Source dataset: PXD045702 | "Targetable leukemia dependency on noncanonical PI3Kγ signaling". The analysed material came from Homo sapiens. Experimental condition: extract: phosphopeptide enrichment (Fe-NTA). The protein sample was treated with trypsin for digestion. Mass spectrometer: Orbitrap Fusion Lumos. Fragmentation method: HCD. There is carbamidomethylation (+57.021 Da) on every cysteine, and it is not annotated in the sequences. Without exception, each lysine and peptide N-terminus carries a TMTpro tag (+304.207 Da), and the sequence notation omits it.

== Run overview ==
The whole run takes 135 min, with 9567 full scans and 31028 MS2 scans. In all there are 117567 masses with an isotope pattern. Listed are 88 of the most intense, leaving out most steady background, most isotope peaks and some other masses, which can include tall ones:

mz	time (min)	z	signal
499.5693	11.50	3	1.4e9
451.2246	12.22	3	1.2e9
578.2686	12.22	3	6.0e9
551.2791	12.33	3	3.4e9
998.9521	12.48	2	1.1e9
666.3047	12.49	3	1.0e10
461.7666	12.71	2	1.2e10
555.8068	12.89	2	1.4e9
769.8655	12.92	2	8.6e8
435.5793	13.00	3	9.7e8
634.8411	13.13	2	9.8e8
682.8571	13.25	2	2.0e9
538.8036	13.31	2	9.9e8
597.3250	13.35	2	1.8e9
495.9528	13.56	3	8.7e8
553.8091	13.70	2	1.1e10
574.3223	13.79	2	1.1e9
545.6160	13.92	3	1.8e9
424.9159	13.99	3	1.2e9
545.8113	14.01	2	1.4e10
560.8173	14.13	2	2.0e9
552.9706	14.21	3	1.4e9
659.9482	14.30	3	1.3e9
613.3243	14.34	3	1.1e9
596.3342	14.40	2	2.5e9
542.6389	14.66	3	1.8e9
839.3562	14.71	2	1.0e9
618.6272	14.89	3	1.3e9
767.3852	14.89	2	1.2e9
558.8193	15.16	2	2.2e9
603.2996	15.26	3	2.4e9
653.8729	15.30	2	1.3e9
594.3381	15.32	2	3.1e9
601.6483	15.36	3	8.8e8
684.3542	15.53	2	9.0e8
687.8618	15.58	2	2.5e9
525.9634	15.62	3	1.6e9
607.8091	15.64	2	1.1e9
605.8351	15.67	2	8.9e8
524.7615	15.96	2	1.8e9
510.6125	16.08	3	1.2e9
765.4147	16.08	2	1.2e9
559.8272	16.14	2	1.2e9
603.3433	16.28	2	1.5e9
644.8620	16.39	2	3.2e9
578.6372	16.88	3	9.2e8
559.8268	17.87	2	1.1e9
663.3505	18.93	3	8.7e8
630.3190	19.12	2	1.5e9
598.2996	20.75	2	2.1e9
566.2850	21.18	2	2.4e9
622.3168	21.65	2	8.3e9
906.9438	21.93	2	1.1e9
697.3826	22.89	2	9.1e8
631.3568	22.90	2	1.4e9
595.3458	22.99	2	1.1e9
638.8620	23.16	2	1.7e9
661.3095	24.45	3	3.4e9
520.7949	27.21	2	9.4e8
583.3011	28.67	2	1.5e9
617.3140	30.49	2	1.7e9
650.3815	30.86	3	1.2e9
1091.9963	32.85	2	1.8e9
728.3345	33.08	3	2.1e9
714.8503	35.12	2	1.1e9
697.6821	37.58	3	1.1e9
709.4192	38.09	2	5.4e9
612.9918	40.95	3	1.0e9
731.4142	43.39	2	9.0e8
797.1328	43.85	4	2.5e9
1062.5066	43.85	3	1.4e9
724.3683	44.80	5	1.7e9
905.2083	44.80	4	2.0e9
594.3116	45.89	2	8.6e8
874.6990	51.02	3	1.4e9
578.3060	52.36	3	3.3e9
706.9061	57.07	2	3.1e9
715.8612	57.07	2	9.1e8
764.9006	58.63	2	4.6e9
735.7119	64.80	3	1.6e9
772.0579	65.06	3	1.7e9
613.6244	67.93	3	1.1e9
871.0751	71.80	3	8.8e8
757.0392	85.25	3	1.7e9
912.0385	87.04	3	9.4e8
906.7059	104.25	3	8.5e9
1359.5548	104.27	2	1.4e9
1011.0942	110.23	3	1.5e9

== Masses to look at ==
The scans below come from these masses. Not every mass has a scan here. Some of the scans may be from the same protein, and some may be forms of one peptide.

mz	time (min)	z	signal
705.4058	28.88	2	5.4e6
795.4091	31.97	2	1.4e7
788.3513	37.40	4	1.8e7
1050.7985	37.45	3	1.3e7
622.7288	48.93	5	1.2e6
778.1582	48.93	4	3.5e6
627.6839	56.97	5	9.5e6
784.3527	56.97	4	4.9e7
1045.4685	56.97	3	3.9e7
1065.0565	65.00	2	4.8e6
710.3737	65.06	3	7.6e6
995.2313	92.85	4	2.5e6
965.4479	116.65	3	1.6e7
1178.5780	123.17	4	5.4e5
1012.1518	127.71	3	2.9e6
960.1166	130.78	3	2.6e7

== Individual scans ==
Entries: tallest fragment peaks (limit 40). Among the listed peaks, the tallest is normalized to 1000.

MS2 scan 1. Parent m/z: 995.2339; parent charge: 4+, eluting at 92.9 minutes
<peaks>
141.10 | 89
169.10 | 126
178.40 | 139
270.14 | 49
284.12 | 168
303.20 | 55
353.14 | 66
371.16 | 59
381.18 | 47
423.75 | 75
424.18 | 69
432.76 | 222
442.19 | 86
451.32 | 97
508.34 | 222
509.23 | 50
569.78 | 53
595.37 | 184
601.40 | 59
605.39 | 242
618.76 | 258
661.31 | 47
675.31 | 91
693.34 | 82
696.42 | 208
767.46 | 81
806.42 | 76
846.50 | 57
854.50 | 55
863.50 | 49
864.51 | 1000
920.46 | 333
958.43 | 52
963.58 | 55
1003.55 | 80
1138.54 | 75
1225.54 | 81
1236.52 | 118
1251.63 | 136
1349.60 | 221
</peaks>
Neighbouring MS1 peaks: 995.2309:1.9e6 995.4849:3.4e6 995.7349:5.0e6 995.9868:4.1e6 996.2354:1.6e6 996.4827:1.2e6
Likeliest peptide: FHTS(ph)TYDLPGPEGAGPFEASQPADSAVPATSGK
Reliability: tentative, 45%
Next best: FHT(ph)STYDLPGPEGAGPFEASQPADSAVPATSGK (doubtful, 25%); FHTST(ph)YDLPGPEGAGPFEASQPADSAVPATSGK (doubtful, 20%)
Same sequence; the site is what is uncertain.
Protein: Microtubule-associated protein 1A (MAP1A, P78559)
Explained peaks (top candidate):
| m/z | ion |
|---|---|
| 141.10 | int(PA-CO) |
| 169.10 | int(PA) |
| 270.14 | int(PAT) |
| 284.12 | int(GPE) |
| 371.16 | int(PADS) |
| 381.18 | int(PGPE) |
| 423.75 | y6-H2O++ |
| 432.76 | y6++ |
| 442.19 | int(PADSA) |
| 451.32 | y1+ |
| 508.34 | y2+ |
| 509.23 | int(PGPEGA) |
| 569.78 | b7-H3PO4++ |
| 595.37 | y3+ |
| 618.76 | b7++ |
| 675.31 | b8++ |
| 696.42 | y4+ |
| 767.46 | y5+ |
| 846.50 | y6-H2O+ |
| 864.51 | y6+ |
| 958.43 | b5+ |
| 963.58 | y7+ |
| 1138.54 | b7-H3PO4+ |
| 1236.52 | b7+ |
| 1251.63 | b8-H3PO4+ |
| 1349.60 | b8+ |

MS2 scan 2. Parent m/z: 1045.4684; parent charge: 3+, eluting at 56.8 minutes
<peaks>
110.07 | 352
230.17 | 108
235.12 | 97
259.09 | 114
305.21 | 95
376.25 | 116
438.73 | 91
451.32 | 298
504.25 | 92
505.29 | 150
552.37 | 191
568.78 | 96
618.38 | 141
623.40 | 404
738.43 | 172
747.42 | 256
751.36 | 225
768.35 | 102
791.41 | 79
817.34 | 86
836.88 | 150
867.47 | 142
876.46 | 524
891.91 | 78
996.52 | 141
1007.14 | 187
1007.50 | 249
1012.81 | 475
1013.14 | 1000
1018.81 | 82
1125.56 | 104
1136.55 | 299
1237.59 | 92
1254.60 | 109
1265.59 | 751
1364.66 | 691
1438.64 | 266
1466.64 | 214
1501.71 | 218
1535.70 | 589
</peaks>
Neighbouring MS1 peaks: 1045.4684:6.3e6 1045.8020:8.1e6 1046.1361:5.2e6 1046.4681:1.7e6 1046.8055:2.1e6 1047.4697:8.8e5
Likeliest peptide: AELEEMEEVHPS(ph)DEEEEDATK
Reliability: confident, 99%
Protein: Microtubule-associated protein 1A (MAP1A, P78559)
Explained peaks:
| m/z | ion |
|---|---|
| 110.07 | immonium H |
| 235.12 | int(HP) |
| 259.09 | int(EE) |
| 305.21 | cleaved tag |
| 376.25 | b1+ |
| 451.32 | y1+ |
| 505.29 | b2+ |
| 552.37 | y2+ |
| 618.38 | b3+ |
| 623.40 | y3+ |
| 738.43 | y4+ |
| 747.42 | b4+ |
| 751.36 | b10++ |
| 768.35 | y11-H3PO4++ |
| 817.34 | y11++ |
| 836.88 | y12-H3PO4++ |
| 867.47 | y5+ |
| 876.46 | b5+ |
| 891.91 | b13-H3PO4++ |
| 996.52 | y6+ |
| 1007.50 | b6+ |
| 1012.81 | prec-H3PO4+++ |
| 1013.14 | prec-H3PO4+++ iso1 |
| 1125.56 | y7+ |
| 1136.55 | b7+ |
| 1237.59 | a8+ |
| 1254.60 | y8+ |
| 1265.59 | b8+ |
| 1364.66 | b9+ |
| 1438.64 | y10-H3PO4+ |
| 1501.71 | b10+ |
| 1535.70 | y11-H3PO4+ |

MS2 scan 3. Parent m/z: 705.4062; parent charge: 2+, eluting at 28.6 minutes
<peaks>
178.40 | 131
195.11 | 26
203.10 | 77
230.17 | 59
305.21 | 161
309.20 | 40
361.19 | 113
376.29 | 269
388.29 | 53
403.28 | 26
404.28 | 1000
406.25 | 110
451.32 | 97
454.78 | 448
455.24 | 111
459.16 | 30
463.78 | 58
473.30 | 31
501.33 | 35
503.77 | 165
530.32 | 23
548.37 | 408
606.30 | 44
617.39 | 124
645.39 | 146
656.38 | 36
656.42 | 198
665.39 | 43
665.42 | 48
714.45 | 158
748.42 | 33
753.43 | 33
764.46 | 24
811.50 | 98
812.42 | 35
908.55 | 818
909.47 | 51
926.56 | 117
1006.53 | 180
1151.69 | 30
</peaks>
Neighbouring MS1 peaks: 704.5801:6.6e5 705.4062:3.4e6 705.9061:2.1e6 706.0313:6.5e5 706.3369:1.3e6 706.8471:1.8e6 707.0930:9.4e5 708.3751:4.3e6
Likeliest peptide: VPPPS(ph)PK
Reliability: confident, 99%
Protein: ATPase family AAA domain-containing protein 5 (ATAD5, Q96QE3)
Explained peaks:
| m/z | ion |
|---|---|
| 195.11 | int(PP) |
| 305.21 | cleaved tag |
| 376.29 | a1+ |
| 404.28 | b1+ |
| 406.25 | y5-H3PO4++ |
| 451.32 | y1+ |
| 454.78 | y6-H3PO4++ |
| 455.24 | y5++ |
| 459.16 | int(PPPS(ph)) |
| 501.33 | b2+ |
| 503.77 | y6++ |
| 548.37 | y2+ |
| 617.39 | y3-H3PO4+ |
| 656.42 | prec-H3PO4++ |
| 714.45 | y4-H3PO4+ |
| 764.46 | b5-H3PO4+ |
| 811.50 | y5-H3PO4+ |
| 812.42 | y4+ |
| 908.55 | y6-H3PO4+ |
| 909.47 | y5+ |
| 1006.53 | y6+ |

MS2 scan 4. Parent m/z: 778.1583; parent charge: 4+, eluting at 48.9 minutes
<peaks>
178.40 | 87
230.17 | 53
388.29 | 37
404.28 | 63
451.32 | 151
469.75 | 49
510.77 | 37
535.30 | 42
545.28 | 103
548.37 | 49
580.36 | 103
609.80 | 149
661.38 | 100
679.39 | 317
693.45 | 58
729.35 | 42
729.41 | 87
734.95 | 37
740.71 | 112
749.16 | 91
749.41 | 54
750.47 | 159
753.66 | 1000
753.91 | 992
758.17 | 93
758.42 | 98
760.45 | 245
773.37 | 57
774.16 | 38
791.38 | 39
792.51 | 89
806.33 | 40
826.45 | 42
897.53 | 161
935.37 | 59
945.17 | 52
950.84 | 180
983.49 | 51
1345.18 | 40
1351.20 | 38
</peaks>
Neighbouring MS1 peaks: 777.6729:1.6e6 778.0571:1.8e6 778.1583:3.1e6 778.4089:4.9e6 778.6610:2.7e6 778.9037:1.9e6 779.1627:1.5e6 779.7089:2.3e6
Likeliest peptide: TEAREES(ph)EPEVKEDVIEK
Reliability: confident, 99%
Protein: Microtubule-associated protein 1A (MAP1A, P78559)
Explained peaks:
| m/z | ion |
|---|---|
| 451.32 | y1+ |
| 510.77 | b6++ |
| 535.30 | b2+ |
| 545.28 | b7-H3PO4++ |
| 580.36 | y2+ |
| 609.80 | b8-H3PO4++ |
| 693.45 | y3+ |
| 734.95 | y7++ |
| 753.66 | prec-H3PO4++++ |
| 753.91 | prec-H3PO4++++ iso1 |
| 773.37 | b14+++ |
| 792.51 | y4+ |
| 897.53 | y10++ |

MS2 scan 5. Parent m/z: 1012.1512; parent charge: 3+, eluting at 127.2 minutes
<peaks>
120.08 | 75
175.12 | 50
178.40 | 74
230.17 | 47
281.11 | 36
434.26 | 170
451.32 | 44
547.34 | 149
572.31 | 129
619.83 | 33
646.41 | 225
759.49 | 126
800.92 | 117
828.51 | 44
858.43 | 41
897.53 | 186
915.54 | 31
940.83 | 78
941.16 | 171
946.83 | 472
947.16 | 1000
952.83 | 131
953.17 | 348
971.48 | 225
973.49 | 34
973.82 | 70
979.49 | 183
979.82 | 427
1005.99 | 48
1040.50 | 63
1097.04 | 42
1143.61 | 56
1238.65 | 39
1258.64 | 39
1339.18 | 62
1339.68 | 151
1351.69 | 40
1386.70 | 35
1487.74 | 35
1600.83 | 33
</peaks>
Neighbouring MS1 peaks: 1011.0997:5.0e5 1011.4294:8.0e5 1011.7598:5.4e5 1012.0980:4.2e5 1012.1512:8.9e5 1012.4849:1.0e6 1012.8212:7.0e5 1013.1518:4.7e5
Likeliest peptide: ELVLS(ph)S(ph)PEDLTQDFEEMKR
Reliability: confident, 99%
Protein: Microtubule-associated protein 1A (MAP1A, P78559)
Explained peaks:
| m/z | ion |
|---|---|
| 120.08 | immonium F |
| 175.12 | y1+ |
| 434.26 | b1+ |
| 547.34 | b2+ |
| 572.31 | y6++ |
| 646.41 | b3+ |
| 759.49 | b4+ |
| 800.92 | y10++ |
| 828.51 | b5-H3PO4+ |
| 858.43 | y11++ |
| 971.48 | y13++ |
| 979.49 | prec-H3PO4+++ |
| 979.82 | prec-H3PO4+++ iso1 |
| 1005.99 | y14-H3PO4++ |
| 1143.61 | y6+ |
| 1258.64 | y7+ |
| 1386.70 | y8+ |
| 1487.74 | y9+ |
| 1600.83 | y10+ |

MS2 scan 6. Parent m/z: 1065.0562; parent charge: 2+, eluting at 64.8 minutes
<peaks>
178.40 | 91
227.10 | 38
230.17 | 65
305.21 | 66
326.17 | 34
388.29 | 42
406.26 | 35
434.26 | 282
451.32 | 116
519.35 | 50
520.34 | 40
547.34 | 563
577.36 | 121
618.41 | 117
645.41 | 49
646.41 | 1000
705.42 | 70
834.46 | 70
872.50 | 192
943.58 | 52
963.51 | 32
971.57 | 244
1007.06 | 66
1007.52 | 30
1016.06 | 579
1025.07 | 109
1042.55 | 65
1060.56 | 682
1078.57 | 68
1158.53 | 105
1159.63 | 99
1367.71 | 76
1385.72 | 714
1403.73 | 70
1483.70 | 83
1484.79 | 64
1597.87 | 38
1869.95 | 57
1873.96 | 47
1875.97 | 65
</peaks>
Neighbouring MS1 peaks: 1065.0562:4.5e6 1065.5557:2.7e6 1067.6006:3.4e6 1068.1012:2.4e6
Likeliest peptide: ELVPEVPEEQGS(ph)K
Reliability: confident, 99%
Protein: Microtubule-associated protein 1A (MAP1A, P78559)
Explained peaks:
| m/z | ion |
|---|---|
| 227.10 | int(PE) |
| 305.21 | cleaved tag |
| 326.17 | int(VPE) |
| 406.26 | a1+ |
| 434.26 | b1+ |
| 451.32 | y1+ |
| 519.35 | a2+ |
| 520.34 | y2-H3PO4+ |
| 547.34 | b2+ |
| 577.36 | y3-H3PO4+ |
| 618.41 | a3+ |
| 646.41 | b3+ |
| 705.42 | y4-H3PO4+ |
| 834.46 | y5-H3PO4+ |
| 872.50 | b5+ |
| 943.58 | a6+ |
| 963.51 | y6-H3PO4+ |
| 971.57 | b6+ |
| 1016.06 | prec-H3PO4++ |
| 1060.56 | y7-H3PO4+ |
| 1158.53 | y7+ |
| 1159.63 | y8-H3PO4+ |
| 1385.72 | y10-H3PO4+ |
| 1483.70 | y10+ |
| 1484.79 | y11-H3PO4+ |
| 1597.87 | y12-H3PO4+ |

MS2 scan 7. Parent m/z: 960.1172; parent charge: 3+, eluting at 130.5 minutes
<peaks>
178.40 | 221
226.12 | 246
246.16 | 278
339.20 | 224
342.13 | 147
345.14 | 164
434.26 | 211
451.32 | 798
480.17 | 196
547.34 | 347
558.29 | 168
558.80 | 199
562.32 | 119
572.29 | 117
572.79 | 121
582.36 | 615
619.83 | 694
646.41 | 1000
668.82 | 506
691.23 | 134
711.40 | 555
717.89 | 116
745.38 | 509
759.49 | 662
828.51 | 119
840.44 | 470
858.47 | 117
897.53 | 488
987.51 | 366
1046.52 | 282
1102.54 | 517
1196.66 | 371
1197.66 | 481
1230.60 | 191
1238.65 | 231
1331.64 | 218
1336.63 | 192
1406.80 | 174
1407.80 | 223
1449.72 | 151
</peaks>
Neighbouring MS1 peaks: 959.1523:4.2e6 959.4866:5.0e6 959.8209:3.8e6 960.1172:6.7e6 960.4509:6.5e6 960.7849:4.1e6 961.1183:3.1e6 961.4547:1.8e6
Against scan 5, the neutral mass is about 156.10 Da lighter. Shared peaks include scan 5's b1+, b2+, b3+ and b4+. Shifted by that mass: that scan's y6+ to 987.51 (y5+ here), y7+ to 1102.54 (y6+ here), y8+ to 1230.60 (y7+ here), y9+ to 1331.64 (y8+ here).
Likeliest peptide: ELVLS(ph)S(ph)PEDLTQDFEEMK
Reliability: confident, 99%
Protein: Microtubule-associated protein 1A (MAP1A, P78559)
Explained peaks:
| m/z | ion |
|---|---|
| 342.13 | int(PED) |
| 345.14 | int(TQD) |
| 434.26 | b1+ |
| 451.32 | y1+ |
| 547.34 | b2+ |
| 582.36 | y2+ |
| 646.41 | b3+ |
| 711.40 | y3+ |
| 759.49 | b4+ |
| 828.51 | b5-H3PO4+ |
| 840.44 | y4+ |
| 987.51 | y5+ |
| 1102.54 | y6+ |
| 1230.60 | y7+ |
| 1331.64 | y8+ |
| 1336.63 | b9-H3PO4+ |
| 1449.72 | b10-H3PO4+ |

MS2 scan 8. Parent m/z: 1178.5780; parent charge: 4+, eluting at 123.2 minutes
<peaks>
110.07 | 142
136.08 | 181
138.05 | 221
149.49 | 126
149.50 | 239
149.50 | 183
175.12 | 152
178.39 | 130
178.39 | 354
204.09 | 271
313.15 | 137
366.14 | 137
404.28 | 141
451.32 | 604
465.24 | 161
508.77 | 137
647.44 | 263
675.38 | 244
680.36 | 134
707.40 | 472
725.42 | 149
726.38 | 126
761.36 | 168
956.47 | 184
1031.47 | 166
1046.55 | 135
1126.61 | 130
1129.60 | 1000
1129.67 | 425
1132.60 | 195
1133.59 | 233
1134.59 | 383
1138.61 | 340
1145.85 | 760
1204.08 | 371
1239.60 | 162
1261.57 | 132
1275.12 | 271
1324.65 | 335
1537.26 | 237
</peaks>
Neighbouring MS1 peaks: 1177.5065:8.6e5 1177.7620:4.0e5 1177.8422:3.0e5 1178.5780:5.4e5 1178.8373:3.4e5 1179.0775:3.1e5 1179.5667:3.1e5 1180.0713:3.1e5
Likeliest peptide: VYGT(ph)PETELTYPTNIVAAPLAEEEHVSSATSITECDK
Reliability: leaning, 75%
Next best: VYGTPET(ph)ELTYPTNIVAAPLAEEEHVSSATSITECDK (doubtful, 10%)
Same sequence; the site is what is uncertain.
Protein: Microtubule-associated protein 1A (MAP1A, P78559)
Explained peaks (top candidate):
| m/z | ion |
|---|---|
| 110.07 | immonium H |
| 136.08 | immonium Y |
| 313.15 | int(PTN) |
| 404.28 | b1+ |
| 451.32 | y1+ |
| 707.40 | b4-H3PO4+ |
| 726.38 | y3+ |
| 956.47 | y5+ |
| 1031.47 | b6+ |
| 1204.08 | y19++ |
| 1239.60 | y20++ |
| 1261.57 | b8+ |
| 1275.12 | y21++ |
| 1324.65 | y22++ |
| 1537.26 | y26++ |

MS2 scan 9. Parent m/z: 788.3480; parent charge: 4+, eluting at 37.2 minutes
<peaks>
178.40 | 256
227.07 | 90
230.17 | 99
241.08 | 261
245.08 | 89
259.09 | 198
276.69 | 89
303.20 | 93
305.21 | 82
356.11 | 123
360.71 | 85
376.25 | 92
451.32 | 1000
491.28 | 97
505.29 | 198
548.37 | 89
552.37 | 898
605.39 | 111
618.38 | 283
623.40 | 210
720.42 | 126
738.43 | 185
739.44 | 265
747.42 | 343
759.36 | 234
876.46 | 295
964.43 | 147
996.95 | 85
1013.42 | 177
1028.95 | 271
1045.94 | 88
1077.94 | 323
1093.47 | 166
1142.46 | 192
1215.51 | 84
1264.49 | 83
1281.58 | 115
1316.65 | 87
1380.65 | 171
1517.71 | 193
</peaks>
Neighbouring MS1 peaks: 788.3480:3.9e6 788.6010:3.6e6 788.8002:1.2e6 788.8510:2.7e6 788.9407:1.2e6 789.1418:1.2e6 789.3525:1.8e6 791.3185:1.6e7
Compared with scan 2, the neutral mass is about 15.98 Da heavier. The peaks in common include that scan's b2+, b3+, b4+, b5+, y1+, y2+, y3+ and y4+. Moved by the same mass, divided by the ion's charge: that scan's b8+ to 1281.58, b9+ to 1380.65, b10+ to 1517.71, b10++ to 759.36.
Likeliest peptide: AELEEM(ox)EEVHPS(ph)DEEEEDATK
Reliability: confident, 99%
Protein: Microtubule-associated protein 1A (MAP1A, P78559)
Explained peaks:
| m/z | ion |
|---|---|
| 227.07 | int(DE-H2O) |
| 241.08 | int(EE-H2O) |
| 245.08 | int(DE) |
| 259.09 | int(EE) |
| 276.69 | y2++ |
| 303.20 | y3-H2O++ |
| 305.21 | cleaved tag |
| 360.71 | y4-H2O++ |
| 376.25 | b1+ |
| 451.32 | y1+ |
| 505.29 | b2+ |
| 552.37 | y2+ |
| 605.39 | y3-H2O+ |
| 618.38 | b3+ |
| 623.40 | y3+ |
| 720.42 | y4-H2O+ |
| 738.43 | y4+ |
| 747.42 | b4+ |
| 759.36 | b10++ |
| 876.46 | b5+ |
| 964.43 | b14-H3PO4++ |
| 1013.42 | b14++ |
| 1028.95 | b15-H3PO4++ |
| 1077.94 | b15++ |
| 1093.47 | b16-H3PO4++ |
| 1142.46 | b16++ |
| 1215.51 | b18-H3PO4++ |
| 1264.49 | b18++ |
| 1281.58 | b8+ |
| 1316.65 | b9-CH4SO+ |
| 1380.65 | b9+ |
| 1517.71 | b10+ |

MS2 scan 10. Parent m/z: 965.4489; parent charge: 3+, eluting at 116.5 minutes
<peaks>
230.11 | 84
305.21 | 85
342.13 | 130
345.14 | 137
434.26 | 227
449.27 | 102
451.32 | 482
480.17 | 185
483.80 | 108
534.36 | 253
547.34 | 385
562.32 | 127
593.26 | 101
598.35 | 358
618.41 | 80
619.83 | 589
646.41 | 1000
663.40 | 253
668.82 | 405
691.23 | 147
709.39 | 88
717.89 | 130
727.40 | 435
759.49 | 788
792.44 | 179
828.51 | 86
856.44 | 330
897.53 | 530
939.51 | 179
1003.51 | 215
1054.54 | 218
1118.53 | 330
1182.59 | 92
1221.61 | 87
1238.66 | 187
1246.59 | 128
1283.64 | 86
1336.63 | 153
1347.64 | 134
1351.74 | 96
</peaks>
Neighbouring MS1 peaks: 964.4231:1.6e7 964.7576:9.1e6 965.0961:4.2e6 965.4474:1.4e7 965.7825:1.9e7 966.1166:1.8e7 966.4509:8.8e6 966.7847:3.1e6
Compared with scan 7, this peptide measures about 16.00 Da heavier. Recurring here: that scan's b1+, b2+, b3+, b4+ and y1+. Shifted by that mass: that scan's y2+ to 598.35, y3+ to 727.40, y4+ to 856.44, y5+ to 1003.51, y6+ to 1118.53.
Likeliest peptide: ELVLS(ph)S(ph)PEDLTQDFEEM(ox)K
Reliability: confident, 99%
Protein: Microtubule-associated protein 1A (MAP1A, P78559)
Explained peaks:
| m/z | ion |
|---|---|
| 230.11 | int(TQ) |
| 305.21 | cleaved tag |
| 342.13 | int(PED) |
| 345.14 | int(TQD) |
| 434.26 | b1+ |
| 451.32 | y1+ |
| 534.36 | y2-CH4SO+ |
| 547.34 | b2+ |
| 598.35 | y2+ |
| 618.41 | a3+ |
| 646.41 | b3+ |
| 663.40 | y3-CH4SO+ |
| 709.39 | y3-H2O+ |
| 727.40 | y3+ |
| 759.49 | b4+ |
| 792.44 | y4-CH4SO+ |
| 828.51 | b5-H3PO4+ |
| 856.44 | y4+ |
| 939.51 | y5-CH4SO+ |
| 1003.51 | y5+ |
| 1054.54 | y6-CH4SO+ |
| 1118.53 | y6+ |
| 1182.59 | y7-CH4SO+ |
| 1221.61 | b8-H3PO4+ |
| 1246.59 | y7+ |
| 1283.64 | y8-CH4SO+ |
| 1336.63 | b9-H3PO4+ |
| 1347.64 | y8+ |

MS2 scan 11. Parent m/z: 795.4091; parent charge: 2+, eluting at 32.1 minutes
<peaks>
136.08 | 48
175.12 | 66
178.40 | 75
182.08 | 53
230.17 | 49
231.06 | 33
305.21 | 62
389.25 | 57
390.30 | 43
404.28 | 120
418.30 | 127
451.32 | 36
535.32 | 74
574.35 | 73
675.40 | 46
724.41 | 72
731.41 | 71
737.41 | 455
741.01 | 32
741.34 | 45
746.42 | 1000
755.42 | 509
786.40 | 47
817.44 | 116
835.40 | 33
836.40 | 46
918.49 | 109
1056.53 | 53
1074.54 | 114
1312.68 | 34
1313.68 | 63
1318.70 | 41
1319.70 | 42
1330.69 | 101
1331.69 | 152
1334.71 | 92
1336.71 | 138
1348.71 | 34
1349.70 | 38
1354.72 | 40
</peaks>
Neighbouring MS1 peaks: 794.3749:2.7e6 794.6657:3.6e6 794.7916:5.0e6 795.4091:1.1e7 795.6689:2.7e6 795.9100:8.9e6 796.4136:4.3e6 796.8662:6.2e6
Likeliest peptide: ISS(ph)TPTTETIR
Reliability: leaning, 80%
Next best: IS(ph)STPTTETIR (doubtful, 20%)
Same sequence; the site is what is uncertain.
Protein: ATPase family AAA domain-containing protein 5 (ATAD5, Q96QE3)
Explained peaks (top candidate):
| m/z | ion |
|---|---|
| 175.12 | y1+ |
| 305.21 | cleaved tag |
| 389.25 | y3+ |
| 390.30 | a1+ |
| 418.30 | b1+ |
| 574.35 | b3-H3PO4+ |
| 675.40 | b4-H3PO4+ |
| 746.42 | prec-H3PO4++ |
| 786.40 | prec-H2O++ |
| 817.44 | y7+ |
| 918.49 | y8+ |
| 1074.54 | y10-H3PO4+ |

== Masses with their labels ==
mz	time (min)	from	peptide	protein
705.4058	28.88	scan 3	VPPPS(ph)PK	ATAD5
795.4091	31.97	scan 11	ISS(ph)TPTTETIR (site uncertain)	ATAD5
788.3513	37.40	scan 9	AELEEM(ox)EEVHPS(ph)DEEEEDATK	MAP1A
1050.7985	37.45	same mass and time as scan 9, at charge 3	AELEEM(ox)EEVHPS(ph)DEEEEDATK	MAP1A
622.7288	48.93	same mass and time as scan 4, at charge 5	TEAREES(ph)EPEVKEDVIEK	MAP1A
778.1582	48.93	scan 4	TEAREES(ph)EPEVKEDVIEK	MAP1A
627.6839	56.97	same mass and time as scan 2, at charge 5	AELEEMEEVHPS(ph)DEEEEDATK	MAP1A
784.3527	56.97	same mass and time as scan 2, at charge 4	AELEEMEEVHPS(ph)DEEEEDATK	MAP1A
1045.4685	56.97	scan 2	AELEEMEEVHPS(ph)DEEEEDATK	MAP1A
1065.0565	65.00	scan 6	ELVPEVPEEQGS(ph)K	MAP1A
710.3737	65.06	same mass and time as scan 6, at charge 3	ELVPEVPEEQGS(ph)K	MAP1A
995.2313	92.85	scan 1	FHTS(ph)TYDLPGPEGAGPFEASQPADSAVPATSGK (site uncertain)	MAP1A
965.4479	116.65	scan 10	ELVLS(ph)S(ph)PEDLTQDFEEM(ox)K	MAP1A
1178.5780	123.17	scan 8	VYGT(ph)PETELTYPTNIVAAPLAEEEHVSSATSITECDK (site uncertain)	MAP1A
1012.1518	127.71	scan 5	ELVLS(ph)S(ph)PEDLTQDFEEMKR	MAP1A
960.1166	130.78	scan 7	ELVLS(ph)S(ph)PEDLTQDFEEMK	MAP1A

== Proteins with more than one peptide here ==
- Scans 1, 2, 4, 5, 6, 7, 8, 9 and 10: 7 peptides of Microtubule-associated protein 1A (MAP1A, P78559). These scans cover residues 522-540, 594-606, 638-676 and 768-837 of its 2803 residues.
- Scans 3 and 11: 2 peptides of ATPase family AAA domain-containing protein 5 (ATAD5, Q96QE3). These scans cover residues 600-610 and 1218-1224 of its 1844 residues.